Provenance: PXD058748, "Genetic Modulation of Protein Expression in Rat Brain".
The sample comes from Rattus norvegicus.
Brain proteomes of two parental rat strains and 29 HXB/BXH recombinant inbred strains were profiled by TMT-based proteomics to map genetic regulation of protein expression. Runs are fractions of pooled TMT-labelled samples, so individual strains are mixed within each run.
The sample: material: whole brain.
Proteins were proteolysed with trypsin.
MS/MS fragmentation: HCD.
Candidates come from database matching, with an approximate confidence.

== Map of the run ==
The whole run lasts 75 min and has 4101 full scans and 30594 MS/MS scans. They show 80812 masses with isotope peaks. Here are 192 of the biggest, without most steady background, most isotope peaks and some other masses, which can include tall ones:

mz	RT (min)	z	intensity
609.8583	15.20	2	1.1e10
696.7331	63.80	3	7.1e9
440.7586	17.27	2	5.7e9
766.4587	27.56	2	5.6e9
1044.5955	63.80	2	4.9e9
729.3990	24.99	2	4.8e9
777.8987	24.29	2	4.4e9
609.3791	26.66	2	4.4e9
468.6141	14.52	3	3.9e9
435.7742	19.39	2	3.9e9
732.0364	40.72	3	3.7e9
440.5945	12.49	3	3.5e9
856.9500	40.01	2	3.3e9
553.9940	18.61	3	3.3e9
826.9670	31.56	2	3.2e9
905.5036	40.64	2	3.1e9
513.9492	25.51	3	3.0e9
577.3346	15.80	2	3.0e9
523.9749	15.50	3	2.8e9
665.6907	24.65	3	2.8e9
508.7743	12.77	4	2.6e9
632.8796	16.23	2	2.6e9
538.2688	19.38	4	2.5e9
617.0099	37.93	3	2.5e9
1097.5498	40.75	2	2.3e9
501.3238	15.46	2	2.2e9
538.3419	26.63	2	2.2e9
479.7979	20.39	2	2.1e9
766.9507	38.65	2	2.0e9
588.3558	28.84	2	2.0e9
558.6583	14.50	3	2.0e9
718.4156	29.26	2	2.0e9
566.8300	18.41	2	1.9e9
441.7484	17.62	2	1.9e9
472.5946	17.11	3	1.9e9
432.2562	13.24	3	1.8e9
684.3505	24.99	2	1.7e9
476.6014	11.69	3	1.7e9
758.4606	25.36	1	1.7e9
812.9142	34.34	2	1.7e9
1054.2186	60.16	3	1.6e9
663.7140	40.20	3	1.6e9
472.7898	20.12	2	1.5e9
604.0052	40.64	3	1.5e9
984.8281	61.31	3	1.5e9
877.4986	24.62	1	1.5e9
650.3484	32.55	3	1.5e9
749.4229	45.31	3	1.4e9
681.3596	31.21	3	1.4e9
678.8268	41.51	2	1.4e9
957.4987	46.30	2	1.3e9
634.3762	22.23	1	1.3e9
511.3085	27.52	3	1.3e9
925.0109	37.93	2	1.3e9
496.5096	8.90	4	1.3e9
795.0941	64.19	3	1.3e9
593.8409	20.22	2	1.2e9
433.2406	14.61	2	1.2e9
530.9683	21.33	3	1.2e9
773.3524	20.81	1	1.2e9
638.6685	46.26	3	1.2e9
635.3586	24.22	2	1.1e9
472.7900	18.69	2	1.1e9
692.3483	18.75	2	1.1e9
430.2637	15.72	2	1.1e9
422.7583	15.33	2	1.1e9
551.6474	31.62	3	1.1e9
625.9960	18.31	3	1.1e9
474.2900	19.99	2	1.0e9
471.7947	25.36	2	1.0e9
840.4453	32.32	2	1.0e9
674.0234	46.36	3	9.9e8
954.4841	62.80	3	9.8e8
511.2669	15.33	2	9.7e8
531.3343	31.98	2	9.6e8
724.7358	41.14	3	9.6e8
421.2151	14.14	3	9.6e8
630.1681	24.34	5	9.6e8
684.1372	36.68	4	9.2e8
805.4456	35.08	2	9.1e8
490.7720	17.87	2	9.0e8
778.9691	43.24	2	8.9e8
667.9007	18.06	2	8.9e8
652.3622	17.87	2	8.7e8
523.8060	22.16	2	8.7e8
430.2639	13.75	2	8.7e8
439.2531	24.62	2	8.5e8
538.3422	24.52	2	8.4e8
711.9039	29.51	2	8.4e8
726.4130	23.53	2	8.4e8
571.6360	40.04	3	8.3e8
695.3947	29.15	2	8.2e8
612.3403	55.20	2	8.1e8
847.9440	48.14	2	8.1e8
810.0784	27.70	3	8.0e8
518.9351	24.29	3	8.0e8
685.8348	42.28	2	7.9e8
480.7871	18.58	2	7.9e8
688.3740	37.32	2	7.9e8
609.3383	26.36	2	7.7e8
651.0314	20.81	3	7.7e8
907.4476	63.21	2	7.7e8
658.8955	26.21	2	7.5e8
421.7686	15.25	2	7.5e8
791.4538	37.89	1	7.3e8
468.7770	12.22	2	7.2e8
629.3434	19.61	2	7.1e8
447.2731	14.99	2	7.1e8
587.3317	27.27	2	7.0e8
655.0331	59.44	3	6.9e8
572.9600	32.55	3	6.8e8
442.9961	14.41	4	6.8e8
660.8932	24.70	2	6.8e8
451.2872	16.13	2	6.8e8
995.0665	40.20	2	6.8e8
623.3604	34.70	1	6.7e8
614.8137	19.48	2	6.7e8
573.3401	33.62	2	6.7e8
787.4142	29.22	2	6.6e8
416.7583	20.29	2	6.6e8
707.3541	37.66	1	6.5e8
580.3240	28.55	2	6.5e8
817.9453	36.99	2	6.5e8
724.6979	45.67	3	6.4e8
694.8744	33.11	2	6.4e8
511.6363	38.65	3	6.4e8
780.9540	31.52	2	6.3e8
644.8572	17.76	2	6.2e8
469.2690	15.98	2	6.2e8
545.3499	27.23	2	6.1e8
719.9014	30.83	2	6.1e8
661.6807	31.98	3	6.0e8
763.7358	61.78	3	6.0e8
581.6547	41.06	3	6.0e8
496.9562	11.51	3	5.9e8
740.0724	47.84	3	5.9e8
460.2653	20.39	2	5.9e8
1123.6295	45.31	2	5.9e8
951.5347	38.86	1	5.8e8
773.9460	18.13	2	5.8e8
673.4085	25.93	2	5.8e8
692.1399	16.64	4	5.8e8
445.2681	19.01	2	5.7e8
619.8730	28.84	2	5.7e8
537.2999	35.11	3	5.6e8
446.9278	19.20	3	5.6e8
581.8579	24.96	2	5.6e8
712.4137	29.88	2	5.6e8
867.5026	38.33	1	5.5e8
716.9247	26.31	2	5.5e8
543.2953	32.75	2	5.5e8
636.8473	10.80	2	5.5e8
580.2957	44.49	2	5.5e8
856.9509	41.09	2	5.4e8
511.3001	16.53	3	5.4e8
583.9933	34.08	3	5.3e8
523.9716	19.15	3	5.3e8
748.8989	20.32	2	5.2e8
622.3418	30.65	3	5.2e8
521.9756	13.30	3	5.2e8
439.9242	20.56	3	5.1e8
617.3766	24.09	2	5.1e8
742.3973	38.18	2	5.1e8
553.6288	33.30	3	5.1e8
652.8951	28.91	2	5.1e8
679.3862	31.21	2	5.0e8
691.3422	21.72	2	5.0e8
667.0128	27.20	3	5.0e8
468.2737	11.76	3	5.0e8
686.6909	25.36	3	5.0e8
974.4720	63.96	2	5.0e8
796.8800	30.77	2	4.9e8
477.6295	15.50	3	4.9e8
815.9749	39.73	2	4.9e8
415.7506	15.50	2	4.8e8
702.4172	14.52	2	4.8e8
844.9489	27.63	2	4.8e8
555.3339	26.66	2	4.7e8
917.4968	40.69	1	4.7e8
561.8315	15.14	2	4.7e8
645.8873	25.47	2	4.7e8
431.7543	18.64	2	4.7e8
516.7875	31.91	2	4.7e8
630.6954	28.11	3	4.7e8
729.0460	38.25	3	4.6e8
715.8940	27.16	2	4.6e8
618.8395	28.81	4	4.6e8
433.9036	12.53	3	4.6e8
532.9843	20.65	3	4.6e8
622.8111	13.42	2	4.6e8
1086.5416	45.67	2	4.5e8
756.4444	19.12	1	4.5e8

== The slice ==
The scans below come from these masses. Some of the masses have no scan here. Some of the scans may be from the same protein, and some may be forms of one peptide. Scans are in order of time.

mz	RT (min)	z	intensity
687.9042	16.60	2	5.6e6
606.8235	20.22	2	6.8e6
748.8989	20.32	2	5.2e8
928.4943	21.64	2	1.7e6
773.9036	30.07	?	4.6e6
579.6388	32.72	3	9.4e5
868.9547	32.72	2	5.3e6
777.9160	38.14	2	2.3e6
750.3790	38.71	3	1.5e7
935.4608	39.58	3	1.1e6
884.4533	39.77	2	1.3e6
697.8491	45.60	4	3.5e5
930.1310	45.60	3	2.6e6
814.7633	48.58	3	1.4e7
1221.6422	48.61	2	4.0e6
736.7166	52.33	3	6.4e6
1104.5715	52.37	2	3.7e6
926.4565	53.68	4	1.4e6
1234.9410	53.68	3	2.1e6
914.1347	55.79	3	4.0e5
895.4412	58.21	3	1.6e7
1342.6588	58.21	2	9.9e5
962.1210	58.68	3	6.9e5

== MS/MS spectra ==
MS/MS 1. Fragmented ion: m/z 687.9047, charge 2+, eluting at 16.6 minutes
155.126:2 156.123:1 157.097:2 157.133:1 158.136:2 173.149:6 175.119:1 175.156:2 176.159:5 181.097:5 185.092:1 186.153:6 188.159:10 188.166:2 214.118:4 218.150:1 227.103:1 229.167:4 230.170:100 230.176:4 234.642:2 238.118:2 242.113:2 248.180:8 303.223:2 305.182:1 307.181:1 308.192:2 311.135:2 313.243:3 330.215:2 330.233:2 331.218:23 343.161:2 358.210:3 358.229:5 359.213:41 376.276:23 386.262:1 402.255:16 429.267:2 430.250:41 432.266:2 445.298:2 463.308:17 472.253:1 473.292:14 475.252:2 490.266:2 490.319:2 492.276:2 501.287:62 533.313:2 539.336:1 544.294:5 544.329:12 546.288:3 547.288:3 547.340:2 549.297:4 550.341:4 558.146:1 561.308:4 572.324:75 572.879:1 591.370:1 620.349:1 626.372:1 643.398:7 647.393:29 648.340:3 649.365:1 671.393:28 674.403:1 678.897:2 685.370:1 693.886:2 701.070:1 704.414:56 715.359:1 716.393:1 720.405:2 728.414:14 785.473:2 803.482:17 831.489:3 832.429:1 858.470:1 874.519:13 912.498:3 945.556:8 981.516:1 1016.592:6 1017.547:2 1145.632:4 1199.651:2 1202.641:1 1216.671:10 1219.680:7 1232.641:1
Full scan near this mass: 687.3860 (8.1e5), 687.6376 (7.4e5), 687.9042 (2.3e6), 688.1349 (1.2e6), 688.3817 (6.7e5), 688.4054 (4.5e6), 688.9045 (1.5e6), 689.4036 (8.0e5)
Top candidate: [+229.1629]-EAAAVGPSSK[+229.1629] (0.99)
Protein: Symplekin scaffold protein (Sympk, A0A0G2K1E5)
Peak labels:
y1: 376.28
y2: 463.31
y3: 550.34
y4: 647.39
y5: 704.41
y6: 803.48
y7: 874.52
y8: 945.56
y9: 1016.59
b1: 359.21
b2: 430.25
b3: 501.29
b4: 572.32
b5: 671.39
b6: 728.41
b8: 912.50
y2-H2O: 445.30
y3-NH3: 533.31
y6-H2O: 785.47
b9-H2O: 981.52
a1: 331.22
a2: 402.26
a3: 473.29
a4: 544.33
a5: 643.40
precursor-H2O²⁺: 678.90
internal VG: 157.10
internal PS: 185.09
internal AAA: 214.12
internal GPS: 242.11
whole tag: 230.17

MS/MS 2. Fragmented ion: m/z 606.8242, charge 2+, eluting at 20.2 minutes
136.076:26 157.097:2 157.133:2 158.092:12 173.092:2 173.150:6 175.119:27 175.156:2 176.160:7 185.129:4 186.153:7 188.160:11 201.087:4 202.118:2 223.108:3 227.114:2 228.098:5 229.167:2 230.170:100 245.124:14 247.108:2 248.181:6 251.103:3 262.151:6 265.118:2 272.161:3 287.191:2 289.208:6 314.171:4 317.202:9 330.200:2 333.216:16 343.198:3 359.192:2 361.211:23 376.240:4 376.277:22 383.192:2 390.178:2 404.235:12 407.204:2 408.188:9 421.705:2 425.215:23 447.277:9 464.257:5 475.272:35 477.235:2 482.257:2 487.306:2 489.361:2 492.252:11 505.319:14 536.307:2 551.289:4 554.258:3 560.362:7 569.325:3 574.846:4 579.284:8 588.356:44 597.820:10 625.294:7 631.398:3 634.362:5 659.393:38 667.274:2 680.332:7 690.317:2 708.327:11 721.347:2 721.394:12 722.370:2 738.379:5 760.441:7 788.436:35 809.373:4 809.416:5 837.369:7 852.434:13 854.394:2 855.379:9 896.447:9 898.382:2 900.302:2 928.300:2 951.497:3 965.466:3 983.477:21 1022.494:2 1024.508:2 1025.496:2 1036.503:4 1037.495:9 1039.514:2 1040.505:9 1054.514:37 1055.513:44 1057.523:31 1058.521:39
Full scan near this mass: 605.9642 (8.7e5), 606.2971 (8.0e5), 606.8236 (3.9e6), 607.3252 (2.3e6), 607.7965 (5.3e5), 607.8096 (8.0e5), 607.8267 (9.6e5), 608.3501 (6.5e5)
Top candidate: [+229.1629]-SSALAEYSR (0.99)
Protein: Nonsense-mediated mRNA decay factor SMG9 (Smg9, Q5PQS6)
Peak labels:
y1: 175.12
y2: 262.15
y3: 425.22
y4: 554.26
y5: 625.29
y6: 738.38
y7: 809.42
y8: 896.45
b1: 317.20
b2: 404.24
b3: 475.27
b4: 588.36
b5: 659.39
b6: 788.44
b7: 951.50
y1-NH3: 158.09
y2-NH3: 245.12
y3-H2O: 407.20
y3-NH3: 408.19
y6-NH3: 721.35
a1: 289.21
a2: 376.24
a3: 447.28
a4: 560.36
a5: 631.40
a6: 760.44
precursor-H2O²⁺: 597.82
internal SAL: 272.16
internal LAE: 314.17
internal SALA: 343.20
internal LAEY: 477.24
imm Y: 136.08
whole tag: 230.17

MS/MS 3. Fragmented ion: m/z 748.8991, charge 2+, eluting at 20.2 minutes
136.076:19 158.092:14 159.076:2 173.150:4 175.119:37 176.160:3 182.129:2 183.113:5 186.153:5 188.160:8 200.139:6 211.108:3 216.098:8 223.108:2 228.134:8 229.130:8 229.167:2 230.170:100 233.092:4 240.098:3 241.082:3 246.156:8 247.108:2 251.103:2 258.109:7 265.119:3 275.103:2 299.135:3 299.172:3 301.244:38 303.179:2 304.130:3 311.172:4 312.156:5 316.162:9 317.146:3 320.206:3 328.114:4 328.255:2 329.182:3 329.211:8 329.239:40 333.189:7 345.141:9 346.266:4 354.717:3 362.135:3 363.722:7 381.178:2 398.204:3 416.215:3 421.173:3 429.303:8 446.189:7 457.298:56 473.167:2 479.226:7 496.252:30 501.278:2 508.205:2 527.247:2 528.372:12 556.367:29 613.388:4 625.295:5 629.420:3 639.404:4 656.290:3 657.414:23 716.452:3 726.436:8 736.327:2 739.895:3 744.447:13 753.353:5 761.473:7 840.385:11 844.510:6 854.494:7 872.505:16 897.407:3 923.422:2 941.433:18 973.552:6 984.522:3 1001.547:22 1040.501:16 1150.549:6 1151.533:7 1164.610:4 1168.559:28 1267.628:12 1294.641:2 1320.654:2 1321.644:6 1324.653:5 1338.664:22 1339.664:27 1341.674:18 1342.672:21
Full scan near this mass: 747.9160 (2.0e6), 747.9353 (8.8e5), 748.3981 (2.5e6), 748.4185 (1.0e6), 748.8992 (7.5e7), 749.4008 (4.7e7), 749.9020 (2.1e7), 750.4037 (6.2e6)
Top candidate: [+229.1629]-VQVTSQEYSAR (0.99)
Protein: Contactin-1 (Cntn1, Q63198)
Peak labels:
y1: 175.12
y2: 246.16
y3: 333.19
y4: 496.25
y5: 625.30
y6: 753.35
y7: 840.39
y8: 941.43
y9: 1040.50
y10: 1168.56
b1: 329.24
b2: 457.30
b3: 556.37
b4: 657.41
b5: 744.45
b6: 872.51
b7: 1001.55
b8: 1164.61
y1-NH3: 158.09
y2-NH3: 229.13
y3-NH3: 316.16
y4-NH3: 479.23
y6-NH3: 736.33
y8-H2O: 923.42
y10-H2O: 1150.55
y10-NH3: 1151.53
b4-H2O: 639.40
b5-H2O: 726.44
b6-H2O: 854.49
b7-NH3: 984.52
a1: 301.24
a2: 429.30
a3: 528.37
a4: 629.42
a5: 716.45
a6: 844.51
a7: 973.55
precursor-H2O²⁺: 739.90
internal SA: 159.08
internal QV-CO: 200.14
internal SQ: 216.10
internal YS-CO: 223.11
internal QV: 228.13
internal YS-H2O: 233.09
internal QE-H2O: 240.10
internal YS: 251.10
internal QE: 258.11
internal TSQ-H2O: 299.14
internal QVT-H2O: 311.17
internal TSQ: 317.15
internal QVT: 329.18
internal SQE: 345.14
internal QVTS: 416.22
internal QEY: 421.17
internal TSQE: 446.19
internal SQEY: 508.21
imm Y: 136.08
whole tag: 230.17

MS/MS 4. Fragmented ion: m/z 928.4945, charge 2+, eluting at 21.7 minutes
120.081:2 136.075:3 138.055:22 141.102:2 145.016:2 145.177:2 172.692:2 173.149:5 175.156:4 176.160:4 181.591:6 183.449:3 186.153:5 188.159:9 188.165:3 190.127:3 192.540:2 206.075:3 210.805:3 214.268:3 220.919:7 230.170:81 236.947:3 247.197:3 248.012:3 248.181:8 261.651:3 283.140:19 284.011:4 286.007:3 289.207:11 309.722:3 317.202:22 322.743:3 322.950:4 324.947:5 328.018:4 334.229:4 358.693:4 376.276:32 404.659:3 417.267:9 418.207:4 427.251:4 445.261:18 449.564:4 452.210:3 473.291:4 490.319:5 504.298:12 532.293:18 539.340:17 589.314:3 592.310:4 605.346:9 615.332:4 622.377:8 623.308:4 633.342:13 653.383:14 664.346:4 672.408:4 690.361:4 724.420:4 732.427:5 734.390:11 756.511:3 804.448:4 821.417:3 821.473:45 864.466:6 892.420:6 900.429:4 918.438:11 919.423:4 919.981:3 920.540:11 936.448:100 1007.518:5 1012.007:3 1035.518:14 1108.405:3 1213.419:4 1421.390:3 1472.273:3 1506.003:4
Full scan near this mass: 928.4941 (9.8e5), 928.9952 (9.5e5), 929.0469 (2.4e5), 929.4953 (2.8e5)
Top candidate: [+229.1629]-SQSTTSDVPANYK[+229.1629] (0.99)
Protein: TBC domain-containing protein (Tbc1d22b, A6JJV3)
Peak labels:
y1: 376.28
y2: 539.34
y3: 653.38
y4: 724.42
y5: 821.47
y6: 920.54
b1: 317.20
b2: 445.26
b3: 532.29
b4: 633.34
b5: 734.39
b6: 821.42
b7: 936.45
b8: 1035.52
y5-NH3: 804.45
b2-H2O: 427.25
b4-H2O: 615.33
b7-H2O: 918.44
b7-NH3: 919.42
a1: 289.21
a2: 417.27
a3: 504.30
a4: 605.35
a8: 1007.52
precursor-NH3²⁺: 919.98
internal PAN: 283.14
imm Y: 136.08
whole tag: 230.17

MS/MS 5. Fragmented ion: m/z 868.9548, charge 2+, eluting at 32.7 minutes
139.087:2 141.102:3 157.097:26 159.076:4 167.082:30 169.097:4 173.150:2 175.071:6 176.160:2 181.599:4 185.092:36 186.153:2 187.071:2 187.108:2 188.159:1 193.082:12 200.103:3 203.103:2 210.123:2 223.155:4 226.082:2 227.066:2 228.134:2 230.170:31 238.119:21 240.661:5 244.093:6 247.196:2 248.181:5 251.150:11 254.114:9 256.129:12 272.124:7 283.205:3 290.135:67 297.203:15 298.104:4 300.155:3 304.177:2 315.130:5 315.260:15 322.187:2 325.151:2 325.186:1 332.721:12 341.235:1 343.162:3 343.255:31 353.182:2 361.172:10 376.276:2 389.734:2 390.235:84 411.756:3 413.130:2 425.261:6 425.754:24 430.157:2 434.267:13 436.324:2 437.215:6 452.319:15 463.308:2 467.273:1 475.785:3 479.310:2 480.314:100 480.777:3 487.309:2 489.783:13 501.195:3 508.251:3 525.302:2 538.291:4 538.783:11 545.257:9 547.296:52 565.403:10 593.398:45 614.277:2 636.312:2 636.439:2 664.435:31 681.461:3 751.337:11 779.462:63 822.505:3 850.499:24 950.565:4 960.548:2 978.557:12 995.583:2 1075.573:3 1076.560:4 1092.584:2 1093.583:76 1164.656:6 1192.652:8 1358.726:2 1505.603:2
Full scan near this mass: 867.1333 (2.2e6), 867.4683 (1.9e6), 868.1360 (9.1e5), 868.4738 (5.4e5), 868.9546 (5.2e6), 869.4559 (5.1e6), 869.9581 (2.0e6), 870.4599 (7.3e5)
Top candidate: [+229.1629]-LHLADAQDVPSAPSS (0.99)
Protein: Coiled-coil domain containing 28A (Ccdc28a, Q498D0)
Peak labels:
y2: 193.08
y3: 290.14
y4: 361.17
y6: 545.26
b1: 343.26
b2: 480.31
b3: 593.40
b4: 664.44
b5: 779.46
b6: 850.50
b7: 978.56
b7²⁺: 489.78
b8: 1093.58
b8²⁺: 547.30
b9: 1192.65
y2-H2O: 175.07
y3-H2O: 272.12
y4-H2O: 343.16
b7-H2O: 960.55
b7-H2O²⁺: 480.78
b8-H2O: 1075.57
b8-NH3: 1076.56
b8-H2O²⁺: 538.29
b8-NH3²⁺: 538.78
b11-H2O: 1358.73
a1: 315.26
a2: 452.32
a3: 565.40
a4: 636.44
a6: 822.51
a7: 950.57
a9: 1164.66
internal AP-CO: 141.10
internal PS-CO: 157.10
internal SA: 159.08
internal PS-H2O: 167.08
internal AP: 169.10
internal PS: 185.09
internal AD: 187.07
internal AQ: 200.10
internal HL-CO: 223.16
internal PSA-H2O: 238.12
internal QD: 244.09
internal HL: 251.15
internal PSA: 256.13
internal LAD: 300.16
internal DAQ: 315.13
internal HLA: 322.19
internal PSAP: 353.18
internal DAQD: 430.16
internal HLAD: 437.22
whole tag: 230.17

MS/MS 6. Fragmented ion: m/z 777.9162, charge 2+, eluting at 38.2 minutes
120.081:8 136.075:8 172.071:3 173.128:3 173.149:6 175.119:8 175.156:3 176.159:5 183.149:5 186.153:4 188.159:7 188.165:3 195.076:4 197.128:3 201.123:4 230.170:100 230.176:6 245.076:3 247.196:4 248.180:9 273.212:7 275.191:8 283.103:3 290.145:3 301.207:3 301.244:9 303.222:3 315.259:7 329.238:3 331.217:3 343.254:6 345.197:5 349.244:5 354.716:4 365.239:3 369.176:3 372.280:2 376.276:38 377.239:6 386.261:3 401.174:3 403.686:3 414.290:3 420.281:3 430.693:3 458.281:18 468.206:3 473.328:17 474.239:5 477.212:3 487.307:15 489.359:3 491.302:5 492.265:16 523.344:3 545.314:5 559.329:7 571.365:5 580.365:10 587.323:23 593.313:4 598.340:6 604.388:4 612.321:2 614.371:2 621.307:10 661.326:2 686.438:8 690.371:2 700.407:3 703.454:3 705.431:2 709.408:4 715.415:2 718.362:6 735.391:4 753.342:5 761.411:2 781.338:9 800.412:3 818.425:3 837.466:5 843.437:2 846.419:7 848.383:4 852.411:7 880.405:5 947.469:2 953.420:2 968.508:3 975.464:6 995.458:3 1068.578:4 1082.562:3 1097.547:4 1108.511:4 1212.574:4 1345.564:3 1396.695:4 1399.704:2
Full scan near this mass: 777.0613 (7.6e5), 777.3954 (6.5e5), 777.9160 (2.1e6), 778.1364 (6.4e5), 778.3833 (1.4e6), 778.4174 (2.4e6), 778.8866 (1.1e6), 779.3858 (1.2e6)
Top candidate: [+229.1629]-LDEMQEGFK[+229.1629] (0.99)
Protein: PTB domain-containing engulfment adapter protein 1 (Gulp1, Q5PQS4)
Peak labels:
y1: 376.28
y2: 523.34
y3: 580.37
y4: 709.41
y5: 837.47
y6: 968.51
y7: 1097.55
y8: 1212.57
b1: 343.25
b2: 458.28
b3: 587.32
b4: 718.36
b5: 846.42
b6: 975.46
a1: 315.26
a3: 559.33
a4: 690.37
a5: 818.43
a6: 947.47
imm F: 120.08
whole tag: 230.17

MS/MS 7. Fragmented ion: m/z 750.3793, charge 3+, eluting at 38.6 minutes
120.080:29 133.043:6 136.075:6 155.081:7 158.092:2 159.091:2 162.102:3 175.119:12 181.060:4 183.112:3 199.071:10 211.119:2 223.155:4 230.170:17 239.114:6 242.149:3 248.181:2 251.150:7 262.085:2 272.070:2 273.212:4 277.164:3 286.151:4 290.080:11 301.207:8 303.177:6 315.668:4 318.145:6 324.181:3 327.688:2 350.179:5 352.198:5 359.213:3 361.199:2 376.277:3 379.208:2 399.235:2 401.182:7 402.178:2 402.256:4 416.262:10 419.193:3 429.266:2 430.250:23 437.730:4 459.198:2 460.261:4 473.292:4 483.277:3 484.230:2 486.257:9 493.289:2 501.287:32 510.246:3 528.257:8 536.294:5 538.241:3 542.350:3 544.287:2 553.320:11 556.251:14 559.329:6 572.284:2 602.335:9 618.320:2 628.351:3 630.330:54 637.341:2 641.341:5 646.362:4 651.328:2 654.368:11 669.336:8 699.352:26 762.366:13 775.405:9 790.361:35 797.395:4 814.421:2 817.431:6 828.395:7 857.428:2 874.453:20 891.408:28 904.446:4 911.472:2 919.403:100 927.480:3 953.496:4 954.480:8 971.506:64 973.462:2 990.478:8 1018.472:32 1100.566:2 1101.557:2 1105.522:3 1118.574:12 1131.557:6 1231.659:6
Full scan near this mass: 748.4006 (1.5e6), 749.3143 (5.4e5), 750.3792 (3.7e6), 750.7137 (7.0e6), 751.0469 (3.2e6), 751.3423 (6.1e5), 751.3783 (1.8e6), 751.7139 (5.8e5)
Top candidate: [+229.1629]-AEAEC[+57.0215]EVLFPGYTHLQR (0.99)
Protein: Argininosuccinate lyase (Asl, P20673)
Peak labels:
y1: 175.12
y2: 303.18
y3: 416.26
y4: 553.32
y4²⁺: 277.16
y5: 654.37
y5²⁺: 327.69
y6: 817.43
y7: 874.45
y7²⁺: 437.73
y8: 971.51
y8²⁺: 486.26
y9: 1118.57
y10: 1231.66
b1: 301.21
b2: 430.25
b3: 501.29
b4: 630.33
b5: 790.36
b6: 919.40
b7: 1018.47
b8: 1131.56
y1-NH3: 158.09
y2-NH3: 286.15
y3-NH3: 399.24
y4-NH3: 536.29
y5-NH3: 637.34
y7-NH3: 857.43
y8-H2O: 953.50
y8-NH3: 954.48
y9-H2O: 1100.57
y9-NH3: 1101.56
b3-H2O: 483.28
a1: 273.21
a2: 402.26
a3: 473.29
a4: 602.34
a5: 762.37
a6: 891.41
a7: 990.48
internal PG: 155.08
internal TH-CO: 211.12
internal HL-CO: 223.16
internal TH: 239.11
internal LQ: 242.15
internal HL: 251.15
internal EC[+57.0215]-CO: 262.09
internal EC[+57.0215]-H2O: 272.07
internal EC[+57.0215]: 290.08
internal PGY: 318.15
internal THL: 352.20
internal HLQ: 379.21
internal YTH: 402.18
internal PGYT: 419.19
internal GYTH: 459.20
internal PGYTH: 556.25
internal PGYTHL: 669.34
imm F: 120.08
imm C(cam): 133.04
imm Y: 136.08
whole tag: 230.17

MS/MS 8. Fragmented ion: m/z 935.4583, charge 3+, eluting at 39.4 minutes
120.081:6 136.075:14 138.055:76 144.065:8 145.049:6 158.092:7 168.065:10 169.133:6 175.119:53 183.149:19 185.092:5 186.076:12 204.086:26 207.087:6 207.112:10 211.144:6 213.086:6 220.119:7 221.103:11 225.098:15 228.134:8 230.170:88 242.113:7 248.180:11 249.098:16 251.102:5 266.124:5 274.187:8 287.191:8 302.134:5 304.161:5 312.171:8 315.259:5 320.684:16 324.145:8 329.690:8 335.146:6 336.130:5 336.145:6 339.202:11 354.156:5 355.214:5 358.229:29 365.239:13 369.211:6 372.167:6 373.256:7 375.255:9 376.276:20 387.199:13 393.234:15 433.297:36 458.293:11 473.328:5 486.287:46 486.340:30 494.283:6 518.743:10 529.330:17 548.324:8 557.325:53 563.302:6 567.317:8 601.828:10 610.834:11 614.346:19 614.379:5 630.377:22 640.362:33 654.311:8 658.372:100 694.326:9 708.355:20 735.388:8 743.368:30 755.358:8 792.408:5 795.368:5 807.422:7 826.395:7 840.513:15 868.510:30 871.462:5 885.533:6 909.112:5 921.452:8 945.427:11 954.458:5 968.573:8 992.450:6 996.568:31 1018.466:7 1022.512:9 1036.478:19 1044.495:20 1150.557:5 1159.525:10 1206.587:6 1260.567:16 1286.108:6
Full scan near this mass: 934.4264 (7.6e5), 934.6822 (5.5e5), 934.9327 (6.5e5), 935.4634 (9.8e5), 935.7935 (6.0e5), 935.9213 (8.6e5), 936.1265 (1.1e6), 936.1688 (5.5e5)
Top candidate: [+229.1629]-GAQATPIQHSFLTDVSDVQEM[+15.9949]ER (0.99)
Protein: Coiled-coil domain containing 28A (Ccdc28a, Q498D0)
Peak labels:
y1: 175.12
y2: 304.16
b1: 287.19
b2: 358.23
b3: 486.29
b4: 557.33
b5: 658.37
b7: 868.51
b8: 996.57
b9²⁺: 567.32
b10²⁺: 610.83
y1-NH3: 158.09
y3-CH4SO: 387.20
y6-CH4SO: 743.37
y8-CH4SO: 945.43
y9-CH4SO: 1044.50
y10-CH4SO: 1159.53
y11-CH4SO: 1260.57
b5-H2O: 640.36
b10-H2O²⁺: 601.83
a3: 458.29
a4: 529.33
a5: 630.38
a7: 840.51
a8: 968.57
internal DVS: 302.13
internal PIQ: 339.20
internal HSF-H2O: 354.16
internal HSF: 372.17
imm F: 120.08
whole tag: 230.17

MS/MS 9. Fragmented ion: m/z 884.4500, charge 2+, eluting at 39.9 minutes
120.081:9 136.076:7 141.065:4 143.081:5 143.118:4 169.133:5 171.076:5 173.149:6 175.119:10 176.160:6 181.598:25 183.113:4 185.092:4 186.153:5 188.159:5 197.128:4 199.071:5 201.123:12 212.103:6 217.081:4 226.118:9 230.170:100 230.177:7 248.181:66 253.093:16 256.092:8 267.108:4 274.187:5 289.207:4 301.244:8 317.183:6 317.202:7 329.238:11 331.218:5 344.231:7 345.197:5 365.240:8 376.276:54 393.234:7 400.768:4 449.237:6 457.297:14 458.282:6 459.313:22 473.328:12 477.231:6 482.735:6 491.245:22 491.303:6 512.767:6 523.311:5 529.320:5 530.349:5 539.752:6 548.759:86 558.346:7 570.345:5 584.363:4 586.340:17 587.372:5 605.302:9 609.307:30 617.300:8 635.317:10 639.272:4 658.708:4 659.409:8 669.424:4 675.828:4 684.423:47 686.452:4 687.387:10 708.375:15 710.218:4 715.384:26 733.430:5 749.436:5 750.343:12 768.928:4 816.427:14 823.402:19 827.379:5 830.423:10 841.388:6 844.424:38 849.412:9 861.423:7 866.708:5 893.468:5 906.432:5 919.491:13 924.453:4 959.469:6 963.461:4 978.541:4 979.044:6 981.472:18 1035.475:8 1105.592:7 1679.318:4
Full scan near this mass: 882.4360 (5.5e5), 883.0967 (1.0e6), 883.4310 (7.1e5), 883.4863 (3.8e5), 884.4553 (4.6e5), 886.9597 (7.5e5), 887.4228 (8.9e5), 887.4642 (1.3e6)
Top candidate: [+229.1629]-SC[+57.0215]WSVGELEDK[+229.1629] (0.90)
Protein: Serine/threonine-protein kinase N2 (Pkn2, O08874)
Peak labels:
y1: 376.28
y2: 491.30
y4: 733.43
y6: 919.49
y8: 1105.59
b1: 317.20
b2: 477.23
b4: 750.34
b5: 849.41
b6: 906.43
b7: 1035.48
a1: 289.21
a2: 449.24
a3: 635.32
whole tag: 230.17

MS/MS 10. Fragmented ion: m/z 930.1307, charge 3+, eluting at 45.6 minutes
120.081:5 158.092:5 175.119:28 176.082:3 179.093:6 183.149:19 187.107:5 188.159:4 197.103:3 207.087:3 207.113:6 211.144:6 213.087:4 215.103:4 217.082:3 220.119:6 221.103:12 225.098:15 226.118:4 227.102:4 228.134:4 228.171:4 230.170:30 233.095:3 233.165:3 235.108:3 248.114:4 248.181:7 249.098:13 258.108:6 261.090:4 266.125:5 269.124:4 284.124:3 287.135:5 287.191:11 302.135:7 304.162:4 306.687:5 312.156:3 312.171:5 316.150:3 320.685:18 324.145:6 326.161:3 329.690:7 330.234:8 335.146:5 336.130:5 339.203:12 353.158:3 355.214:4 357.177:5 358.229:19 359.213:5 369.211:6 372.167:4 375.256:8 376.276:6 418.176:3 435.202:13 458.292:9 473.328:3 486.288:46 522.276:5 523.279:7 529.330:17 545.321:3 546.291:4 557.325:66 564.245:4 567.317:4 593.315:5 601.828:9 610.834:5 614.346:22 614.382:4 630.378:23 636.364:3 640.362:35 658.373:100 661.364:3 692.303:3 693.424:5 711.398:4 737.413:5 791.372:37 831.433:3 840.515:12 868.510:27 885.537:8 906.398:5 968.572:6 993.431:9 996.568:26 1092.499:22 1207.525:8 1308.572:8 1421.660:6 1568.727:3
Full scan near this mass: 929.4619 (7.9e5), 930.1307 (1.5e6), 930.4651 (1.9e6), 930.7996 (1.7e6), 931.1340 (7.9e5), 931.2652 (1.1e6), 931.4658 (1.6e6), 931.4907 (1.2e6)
Against scan 8, the neutral mass is about 15.98 Da lighter. Shared peaks include scan 8's b4, b5, b7, b8, b9²⁺, b10²⁺, y1 and y2.
Top candidate: [+229.1629]-GAQATPIQHSFLTDVSDVQEMER (0.99)
Protein: Coiled-coil domain containing 28A (Ccdc28a, Q498D0)
Peak labels:
y1: 175.12
y2: 304.16
y3: 435.20
y4: 564.25
y5: 692.30
y6: 791.37
y7: 906.40
y8: 993.43
y9: 1092.50
y10: 1207.53
y11: 1308.57
y12: 1421.66
y13: 1568.73
b1: 287.19
b2: 358.23
b3: 486.29
b4: 557.33
b5: 658.37
b7: 868.51
b8: 996.57
b9²⁺: 567.32
b10²⁺: 610.83
y1-NH3: 158.09
y2-NH3: 287.14
y3-NH3: 418.18
b5-H2O: 640.36
b6-H2O: 737.41
b10-H2O²⁺: 601.83
a2: 330.23
a3: 458.29
a4: 529.33
a5: 630.38
a7: 840.52
a8: 968.57
internal PI-CO: 183.15
internal VS: 187.11
internal HS-CO: 197.10
internal HS-H2O: 207.09
internal SF-CO: 207.11
internal PI: 211.14
internal DV: 215.10
internal TD: 217.08
internal HS: 225.10
internal VQ: 228.13
internal EM-CO: 233.10
internal SF: 235.11
internal QE: 258.11
internal EM: 261.09
internal QH: 266.13
internal DVS-H2O: 284.12
internal DVS: 302.14
internal TDV: 316.15
internal QHS-H2O: 335.15
internal PIQ: 339.20
internal QHS: 353.16
internal VQE: 357.18
internal HSF: 372.17
imm F: 120.08
whole tag: 230.17

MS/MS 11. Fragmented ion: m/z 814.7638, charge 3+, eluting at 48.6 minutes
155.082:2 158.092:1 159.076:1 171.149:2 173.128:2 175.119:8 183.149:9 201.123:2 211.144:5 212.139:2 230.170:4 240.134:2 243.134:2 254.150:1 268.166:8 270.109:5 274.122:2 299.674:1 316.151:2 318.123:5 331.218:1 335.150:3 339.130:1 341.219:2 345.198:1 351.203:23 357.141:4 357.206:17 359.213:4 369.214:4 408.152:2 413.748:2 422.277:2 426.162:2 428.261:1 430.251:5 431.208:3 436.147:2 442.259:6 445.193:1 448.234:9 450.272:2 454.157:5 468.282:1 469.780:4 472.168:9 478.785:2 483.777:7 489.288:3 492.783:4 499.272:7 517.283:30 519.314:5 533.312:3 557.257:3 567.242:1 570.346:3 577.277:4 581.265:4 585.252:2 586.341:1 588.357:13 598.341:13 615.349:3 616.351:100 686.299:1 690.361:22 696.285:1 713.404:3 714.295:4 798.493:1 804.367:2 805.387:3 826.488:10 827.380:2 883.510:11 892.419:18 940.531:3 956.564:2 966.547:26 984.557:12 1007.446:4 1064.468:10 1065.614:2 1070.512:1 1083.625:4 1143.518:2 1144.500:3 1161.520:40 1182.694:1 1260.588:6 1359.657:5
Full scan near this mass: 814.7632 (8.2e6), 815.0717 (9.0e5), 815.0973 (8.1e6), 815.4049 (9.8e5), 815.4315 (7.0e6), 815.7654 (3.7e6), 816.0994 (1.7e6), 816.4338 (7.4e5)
Top candidate: [+229.1629]-EASVPLGTVVVPGDSDLELC[+57.0215]R (0.99)
Protein: Diacylglycerol kinase zeta (Dgkz, O08560)
Peak labels:
y1: 175.12
y2: 335.15
y3: 448.23
y4: 577.28
y5: 690.36
y6: 805.39
y7: 892.42
y8: 1007.45
y9: 1064.47
y10: 1161.52
y10²⁺: 581.27
y11: 1260.59
y12: 1359.66
b1: 359.21
b2: 430.25
b3: 517.28
b4: 616.35
b5: 713.40
b6: 826.49
b7: 883.51
b8: 984.56
b9: 1083.63
b10: 1182.69
y1-NH3: 158.09
y2-NH3: 318.12
y3-NH3: 431.21
y10-H2O: 1143.52
y10-NH3: 1144.50
b3-H2O: 499.27
b4-H2O: 598.34
b8-H2O: 966.55
b9-H2O: 1065.61
a1: 331.22
a3: 489.29
a4: 588.36
a6: 798.49
a8: 956.56
internal PG: 155.08
internal AS: 159.08
internal TV-CO: 173.13
internal PL-CO: 183.15
internal TV: 201.12
internal PL: 211.14
internal LE: 243.13
internal VPG: 254.15
internal PLG: 268.17
internal PGD: 270.11
internal LC[+57.0215]: 274.12
internal SDL: 316.15
internal PGDS: 357.14
internal PLGT: 369.21
internal SDLE: 445.19
internal PLGTV: 468.28
internal PGDSD: 472.17
internal PGDSDL: 585.25
whole tag: 230.17

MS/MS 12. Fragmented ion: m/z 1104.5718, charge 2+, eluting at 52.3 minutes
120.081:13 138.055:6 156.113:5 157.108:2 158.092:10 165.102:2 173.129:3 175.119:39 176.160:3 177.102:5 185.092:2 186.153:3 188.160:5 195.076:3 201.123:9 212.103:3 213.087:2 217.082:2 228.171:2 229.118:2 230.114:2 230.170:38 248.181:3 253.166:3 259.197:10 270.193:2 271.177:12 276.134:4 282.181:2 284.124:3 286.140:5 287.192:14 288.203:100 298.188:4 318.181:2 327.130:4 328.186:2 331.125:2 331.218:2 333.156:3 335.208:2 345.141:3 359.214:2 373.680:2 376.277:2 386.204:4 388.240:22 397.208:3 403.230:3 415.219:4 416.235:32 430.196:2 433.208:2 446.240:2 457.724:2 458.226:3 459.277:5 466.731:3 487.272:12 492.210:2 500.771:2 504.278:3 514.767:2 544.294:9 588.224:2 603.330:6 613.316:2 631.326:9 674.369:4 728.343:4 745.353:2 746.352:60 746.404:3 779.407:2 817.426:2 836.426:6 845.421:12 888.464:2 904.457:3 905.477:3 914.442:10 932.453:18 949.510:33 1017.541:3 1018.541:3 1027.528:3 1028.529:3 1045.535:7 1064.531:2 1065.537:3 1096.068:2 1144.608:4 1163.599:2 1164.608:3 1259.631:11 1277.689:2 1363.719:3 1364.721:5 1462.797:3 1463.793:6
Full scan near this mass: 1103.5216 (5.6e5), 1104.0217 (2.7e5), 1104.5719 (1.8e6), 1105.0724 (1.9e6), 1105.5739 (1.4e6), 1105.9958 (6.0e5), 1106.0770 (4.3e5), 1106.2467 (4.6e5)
Top candidate: [+229.1629]-GEAGSDVSLVDLGFQTDLR (0.99)
Protein: Choline transporter-like protein 2 (Slc44a2, B4F795)
Peak labels:
y1: 175.12
y2: 288.20
y3: 403.23
y4: 504.28
y6: 779.41
y7: 836.43
y8: 949.51
y9: 1064.53
y10: 1163.60
y12: 1363.72
y13: 1462.80
b1: 287.19
b2: 416.24
b3: 487.27
b4: 544.29
b5: 631.33
b6: 746.35
b7: 845.42
b8: 932.45
b9: 1045.54
b10: 1144.61
b11: 1259.63
y1-H2O: 157.11
y1-NH3: 158.09
y2-H2O: 270.19
y2-NH3: 271.18
y3-NH3: 386.20
b5-H2O: 613.32
b6-H2O: 728.34
b8-H2O: 914.44
b9-H2O: 1027.53
a1: 259.20
a2: 388.24
a3: 459.28
a5: 603.33
a7: 817.43
a8: 904.46
a9: 1017.54
precursor-NH3²⁺: 1096.07
internal SL-CO: 173.13
internal SL: 201.12
internal QT-H2O: 212.10
internal TD: 217.08
internal DL: 229.12
internal QT: 230.11
internal FQ: 276.13
internal DLG: 286.14
internal LGF: 318.18
internal QTD-H2O: 327.13
internal LVD: 328.19
internal AGSD: 331.13
internal GFQ: 333.16
internal QTD: 345.14
internal DVSL: 415.22
internal DLGF: 433.21
internal LGFQ: 446.24
internal QTDL: 458.23
internal FQTD: 492.21
imm F: 120.08
whole tag: 230.17
a9 isotope: 1018.54
b9-H2O isotope: 1028.53
y10 isotope: 1164.61
y12 isotope: 1364.72

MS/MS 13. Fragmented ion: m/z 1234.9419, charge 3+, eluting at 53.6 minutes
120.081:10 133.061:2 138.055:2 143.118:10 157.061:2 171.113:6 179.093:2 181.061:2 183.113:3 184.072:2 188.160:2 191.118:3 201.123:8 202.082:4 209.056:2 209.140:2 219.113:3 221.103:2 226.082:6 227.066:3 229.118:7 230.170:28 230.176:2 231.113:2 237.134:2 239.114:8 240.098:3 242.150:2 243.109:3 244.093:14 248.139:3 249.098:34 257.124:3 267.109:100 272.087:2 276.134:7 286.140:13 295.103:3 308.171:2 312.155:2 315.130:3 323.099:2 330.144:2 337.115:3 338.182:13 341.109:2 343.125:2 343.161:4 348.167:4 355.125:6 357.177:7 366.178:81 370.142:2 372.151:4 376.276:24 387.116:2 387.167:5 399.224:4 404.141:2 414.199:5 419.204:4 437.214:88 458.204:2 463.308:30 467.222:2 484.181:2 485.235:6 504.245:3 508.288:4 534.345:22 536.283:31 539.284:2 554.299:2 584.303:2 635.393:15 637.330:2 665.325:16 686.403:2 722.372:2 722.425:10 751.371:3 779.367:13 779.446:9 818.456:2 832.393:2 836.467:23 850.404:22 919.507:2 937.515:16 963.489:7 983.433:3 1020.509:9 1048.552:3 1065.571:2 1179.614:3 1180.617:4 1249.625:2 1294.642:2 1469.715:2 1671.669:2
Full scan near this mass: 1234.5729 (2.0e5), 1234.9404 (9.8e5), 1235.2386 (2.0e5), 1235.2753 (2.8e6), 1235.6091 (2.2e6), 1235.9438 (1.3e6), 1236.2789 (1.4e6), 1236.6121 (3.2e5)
Top candidate: [+42.0106]-SHVAVENALGLDQQFAGLDLNSSDNQTGGSTASK[+229.1629] (0.99)
Protein: RNA helicase (Ddx3x, D4ADE8)
Peak labels:
y1: 376.28
y2: 463.31
y3: 534.35
y4: 635.39
y5: 722.43
y6: 779.45
y7: 836.47
y8: 937.52
y9: 1065.57
y10: 1179.61
y11: 1294.64
b2: 267.11
b3: 366.18
b4: 437.21
b4²⁺: 219.11
b5: 536.28
b6: 665.33
b7: 779.37
b8: 850.40
b9: 963.49
b10: 1020.51
y7-H2O: 818.46
y8-H2O: 919.51
y9-NH3: 1048.55
b2-H2O: 249.10
b3-H2O: 348.17
b4-H2O: 419.20
b8-H2O: 832.39
a2: 239.11
a3: 338.18
a5: 508.29
a6: 637.33
a7: 751.37
internal VA-CO: 143.12
internal VA: 171.11
internal NS-H2O: 184.07
internal VE-CO: 201.12
internal NS: 202.08
internal HV-CO: 209.14
internal EN-H2O: 226.08
internal VE: 229.12
internal HV: 237.13
internal ALG: 242.15
internal NQ: 243.11
internal EN: 244.09
internal QF-CO: 248.14
internal QQ: 257.12
internal QF: 276.13
internal GLD: 286.14
internal HVA: 308.17
internal ENA: 315.13
internal VEN: 343.16
internal LDQ: 357.18
internal DQQ: 372.15
internal VAVE: 399.22
internal NSSD: 404.14
internal AVEN: 414.20
internal LDQQ: 485.24
imm F: 120.08
whole tag: 230.17
y10 isotope: 1180.62

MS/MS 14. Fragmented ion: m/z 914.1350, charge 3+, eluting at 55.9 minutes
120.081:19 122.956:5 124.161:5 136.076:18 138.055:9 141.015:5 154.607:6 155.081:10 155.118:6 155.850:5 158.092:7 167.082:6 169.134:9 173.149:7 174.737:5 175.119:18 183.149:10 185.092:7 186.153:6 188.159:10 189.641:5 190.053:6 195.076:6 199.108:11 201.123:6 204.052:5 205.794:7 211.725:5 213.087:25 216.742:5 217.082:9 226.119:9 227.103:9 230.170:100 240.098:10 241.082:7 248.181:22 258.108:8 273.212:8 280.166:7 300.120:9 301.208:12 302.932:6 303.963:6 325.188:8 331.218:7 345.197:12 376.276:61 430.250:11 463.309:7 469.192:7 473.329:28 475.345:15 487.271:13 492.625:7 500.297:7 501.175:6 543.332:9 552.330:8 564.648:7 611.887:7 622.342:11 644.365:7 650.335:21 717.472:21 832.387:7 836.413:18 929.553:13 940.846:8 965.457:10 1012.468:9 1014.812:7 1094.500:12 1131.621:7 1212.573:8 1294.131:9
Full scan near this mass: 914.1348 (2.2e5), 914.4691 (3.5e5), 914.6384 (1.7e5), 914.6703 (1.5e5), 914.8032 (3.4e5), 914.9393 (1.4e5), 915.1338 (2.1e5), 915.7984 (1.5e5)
Top candidate: [+229.1629]-AEGYWEELMDTTRPDIEVK[+229.1629] (0.99)
Protein: F-box protein 44 (Fbxo44, D4A6R1)
Peak labels:
y1: 376.28
y2: 475.35
y4: 717.47
y6: 929.55
y7²⁺: 543.33
b1: 301.21
b2: 430.25
b3: 487.27
b4: 650.34
b5: 836.41
b6: 965.46
b7: 1094.50
b15²⁺: 1012.47
a1: 273.21
a4: 622.34
imm Y: 136.08
whole tag: 230.17

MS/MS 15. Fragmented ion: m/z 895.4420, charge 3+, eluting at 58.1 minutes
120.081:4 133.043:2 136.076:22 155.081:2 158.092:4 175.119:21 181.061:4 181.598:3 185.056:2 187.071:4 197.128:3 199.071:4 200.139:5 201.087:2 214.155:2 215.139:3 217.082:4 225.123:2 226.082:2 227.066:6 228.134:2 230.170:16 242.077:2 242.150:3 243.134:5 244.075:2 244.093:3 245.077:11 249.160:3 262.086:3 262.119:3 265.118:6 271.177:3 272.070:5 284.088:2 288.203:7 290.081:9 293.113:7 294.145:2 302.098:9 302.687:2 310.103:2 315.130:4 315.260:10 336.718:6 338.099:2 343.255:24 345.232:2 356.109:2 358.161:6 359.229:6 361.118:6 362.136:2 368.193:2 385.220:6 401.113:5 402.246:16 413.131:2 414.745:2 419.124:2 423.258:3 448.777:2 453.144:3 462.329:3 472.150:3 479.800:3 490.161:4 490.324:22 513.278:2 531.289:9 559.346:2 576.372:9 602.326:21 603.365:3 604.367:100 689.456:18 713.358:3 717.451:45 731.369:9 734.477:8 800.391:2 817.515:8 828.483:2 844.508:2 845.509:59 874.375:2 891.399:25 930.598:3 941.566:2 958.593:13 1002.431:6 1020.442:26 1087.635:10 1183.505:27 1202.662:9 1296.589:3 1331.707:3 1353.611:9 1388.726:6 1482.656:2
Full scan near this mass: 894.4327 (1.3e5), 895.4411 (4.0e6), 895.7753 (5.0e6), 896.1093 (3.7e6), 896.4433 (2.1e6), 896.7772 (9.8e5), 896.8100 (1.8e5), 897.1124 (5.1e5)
Top candidate: [+229.1629]-IFNIQLEDEGLYEC[+57.0215]EAENIR (0.99)
Protein: Contactin-1 (Cntn1, Q63198)
Peak labels:
y1: 175.12
y2: 288.20
y3: 402.25
y4: 531.29
y5: 602.33
y6: 731.37
y7: 891.40
y8: 1020.44
y9: 1183.51
y10: 1296.59
y11: 1353.61
y12: 1482.66
b1: 343.26
b2: 490.32
b3: 604.37
b4: 717.45
b5: 845.51
b6: 958.59
b7: 1087.64
b8: 1202.66
b9: 1331.71
b10: 1388.73
y1-NH3: 158.09
y2-NH3: 271.18
y3-NH3: 385.22
y4-H2O: 513.28
y6-H2O: 713.36
y7-NH3: 874.38
y8-H2O: 1002.43
b5-NH3: 828.48
b6-NH3: 941.57
a1: 315.26
a2: 462.33
a3: 576.37
a4: 689.46
a5: 817.52
a6: 930.60
internal EG: 187.07
internal NI-CO: 200.14
internal EA: 201.09
internal IQ-CO: 214.16
internal LE-CO: 215.14
internal ED-CO: 217.08
internal LE-H2O: 225.12
internal EN-H2O: 226.08
internal ED-H2O: 227.07
internal NI: 228.13
internal IQ: 242.15
internal LE: 243.13
internal EN: 244.09
internal ED: 245.08
internal EC[+57.0215]-CO: 262.09
internal FN: 262.12
internal YE-CO: 265.12
internal EC[+57.0215]-H2O: 272.07
internal DEG-H2O: 284.09
internal EC[+57.0215]: 290.08
internal YE: 293.11
internal DEG: 302.10
internal AEN: 315.13
internal LED: 358.16
internal C[+57.0215]EA: 361.12
internal EC[+57.0215]E-H2O: 401.11
internal EC[+57.0215]E: 419.12
internal YEC[+57.0215]: 453.14
internal EC[+57.0215]EA: 490.16
imm F: 120.08
imm C(cam): 133.04
imm Y: 136.08
whole tag: 230.17

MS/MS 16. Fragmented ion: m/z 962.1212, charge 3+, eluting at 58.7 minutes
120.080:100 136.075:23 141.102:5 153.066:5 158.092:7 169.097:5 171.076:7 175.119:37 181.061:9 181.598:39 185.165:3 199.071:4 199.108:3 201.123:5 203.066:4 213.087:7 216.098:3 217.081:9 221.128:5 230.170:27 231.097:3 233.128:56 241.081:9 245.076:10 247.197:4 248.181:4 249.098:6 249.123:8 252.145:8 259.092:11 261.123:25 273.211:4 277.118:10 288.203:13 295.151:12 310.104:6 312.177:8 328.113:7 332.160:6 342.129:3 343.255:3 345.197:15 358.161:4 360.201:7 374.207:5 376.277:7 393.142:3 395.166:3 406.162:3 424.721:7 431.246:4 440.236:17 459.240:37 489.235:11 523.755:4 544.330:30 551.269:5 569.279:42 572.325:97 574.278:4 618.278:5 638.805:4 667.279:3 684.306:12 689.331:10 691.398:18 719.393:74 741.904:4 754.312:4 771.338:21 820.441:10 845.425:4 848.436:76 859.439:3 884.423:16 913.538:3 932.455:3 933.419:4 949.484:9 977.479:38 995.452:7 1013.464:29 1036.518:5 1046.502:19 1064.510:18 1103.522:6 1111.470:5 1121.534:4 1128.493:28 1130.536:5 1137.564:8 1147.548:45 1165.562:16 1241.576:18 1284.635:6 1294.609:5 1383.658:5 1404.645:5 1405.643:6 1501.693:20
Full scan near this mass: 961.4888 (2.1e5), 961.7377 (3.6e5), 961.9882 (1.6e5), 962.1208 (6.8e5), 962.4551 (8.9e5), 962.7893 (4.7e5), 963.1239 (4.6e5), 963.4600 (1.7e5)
Top candidate: [+229.1629]-DNLFEESTFAPYIDELSDEQHR (0.99)
Protein: Reticulon-1 (Rtn1, Q64548)
Peak labels:
y1: 175.12
y2: 312.18
y3: 440.24
y4: 569.28
y5: 684.31
y6: 771.34
y7: 884.42
y8: 1013.46
y9: 1128.49
y10: 1241.58
y11: 1404.65
y12: 1501.69
b1: 345.20
b2: 459.24
b3: 572.33
b4: 719.39
b5: 848.44
b6: 977.48
b7: 1064.51
b8: 1165.56
b10: 1383.66
y1-NH3: 158.09
y2-NH3: 295.15
y4-H2O: 551.27
y5-NH3: 667.28
y6-NH3: 754.31
y8-H2O: 995.45
y9-NH3: 1111.47
b7-H2O: 1046.50
b8-H2O: 1147.55
b9-H2O: 1294.61
a2: 431.25
a3: 544.33
a4: 691.40
a5: 820.44
a6: 949.48
a7: 1036.52
a8: 1137.56
internal AP-CO: 141.10
internal AP: 169.10
internal ES-H2O: 199.07
internal LS: 201.12
internal SD: 203.07
internal ES: 217.08
internal TF-CO: 221.13
internal EE-CO: 231.10
internal PY-CO: 233.13
internal EE-H2O: 241.08
internal DE: 245.08
internal TF: 249.12
internal EE: 259.09
internal PY: 261.12
internal FE: 277.12
internal APY: 332.16
internal IDE: 358.16
internal PYI: 374.21
internal EQH: 395.17
internal FEE: 406.16
internal PYID: 489.24
internal PYIDE: 618.28
imm F: 120.08
imm Y: 136.08
whole tag: 230.17
y11 isotope: 1405.64

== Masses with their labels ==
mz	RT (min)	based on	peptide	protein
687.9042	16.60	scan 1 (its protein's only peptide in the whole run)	[+229.1629]-EAAAVGPSSK[+229.1629]	Sympk (rests on one peptide)
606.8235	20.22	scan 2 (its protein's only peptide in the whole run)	[+229.1629]-SSALAEYSR	Smg9 (rests on one peptide)
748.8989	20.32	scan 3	[+229.1629]-VQVTSQEYSAR	Cntn1
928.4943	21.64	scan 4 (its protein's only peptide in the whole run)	[+229.1629]-SQSTTSDVPANYK[+229.1629]	Tbc1d22b (rests on one peptide)
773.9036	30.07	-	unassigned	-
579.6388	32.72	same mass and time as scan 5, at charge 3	[+229.1629]-LHLADAQDVPSAPSS	Ccdc28a
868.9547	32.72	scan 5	[+229.1629]-LHLADAQDVPSAPSS	Ccdc28a
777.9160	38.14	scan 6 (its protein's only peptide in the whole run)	[+229.1629]-LDEMQEGFK[+229.1629]	Gulp1 (rests on one peptide)
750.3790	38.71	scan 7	[+229.1629]-AEAEC[+57.0215]EVLFPGYTHLQR	Asl
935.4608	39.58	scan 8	[+229.1629]-GAQATPIQHSFLTDVSDVQEM[+15.9949]ER	Ccdc28a
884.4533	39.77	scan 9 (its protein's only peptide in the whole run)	[+229.1629]-SC[+57.0215]WSVGELEDK[+229.1629]	Pkn2 (rests on one peptide)
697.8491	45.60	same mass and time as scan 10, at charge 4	[+229.1629]-GAQATPIQHSFLTDVSDVQEMER	Ccdc28a
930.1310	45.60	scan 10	[+229.1629]-GAQATPIQHSFLTDVSDVQEMER	Ccdc28a
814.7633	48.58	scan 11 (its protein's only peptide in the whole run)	[+229.1629]-EASVPLGTVVVPGDSDLELC[+57.0215]R	Dgkz (rests on one peptide)
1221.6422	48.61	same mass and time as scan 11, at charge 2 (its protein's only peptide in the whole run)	[+229.1629]-EASVPLGTVVVPGDSDLELC[+57.0215]R	Dgkz (rests on one peptide)
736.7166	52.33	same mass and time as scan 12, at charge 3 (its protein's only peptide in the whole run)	[+229.1629]-GEAGSDVSLVDLGFQTDLR	Slc44a2 (rests on one peptide)
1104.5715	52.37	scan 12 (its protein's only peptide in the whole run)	[+229.1629]-GEAGSDVSLVDLGFQTDLR	Slc44a2 (rests on one peptide)
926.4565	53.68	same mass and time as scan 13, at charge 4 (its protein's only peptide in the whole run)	[+42.0106]-SHVAVENALGLDQQFAGLDLNSSDNQTGGSTASK[+229.1629]	Ddx3x (rests on one peptide)
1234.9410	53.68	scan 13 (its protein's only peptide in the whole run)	[+42.0106]-SHVAVENALGLDQQFAGLDLNSSDNQTGGSTASK[+229.1629]	Ddx3x (rests on one peptide)
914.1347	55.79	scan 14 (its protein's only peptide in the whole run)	[+229.1629]-AEGYWEELMDTTRPDIEVK[+229.1629]	Fbxo44 (rests on one peptide)
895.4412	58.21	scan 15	[+229.1629]-IFNIQLEDEGLYEC[+57.0215]EAENIR	Cntn1
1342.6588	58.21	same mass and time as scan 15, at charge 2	[+229.1629]-IFNIQLEDEGLYEC[+57.0215]EAENIR	Cntn1
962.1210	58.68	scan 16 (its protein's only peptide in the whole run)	[+229.1629]-DNLFEESTFAPYIDELSDEQHR	Rtn1 (rests on one peptide)

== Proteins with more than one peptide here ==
- Scans 3 and 15: 2 peptides of Contactin-1 (Cntn1, Q63198). These scans cover residues 297-316 and 859-869 of its 1021 residues.
- Scans 5, 8 and 10: 2 peptides of Coiled-coil domain containing 28A (Ccdc28a, Q498D0). These scans cover residues 68-90 and 170-184 of its 184 residues.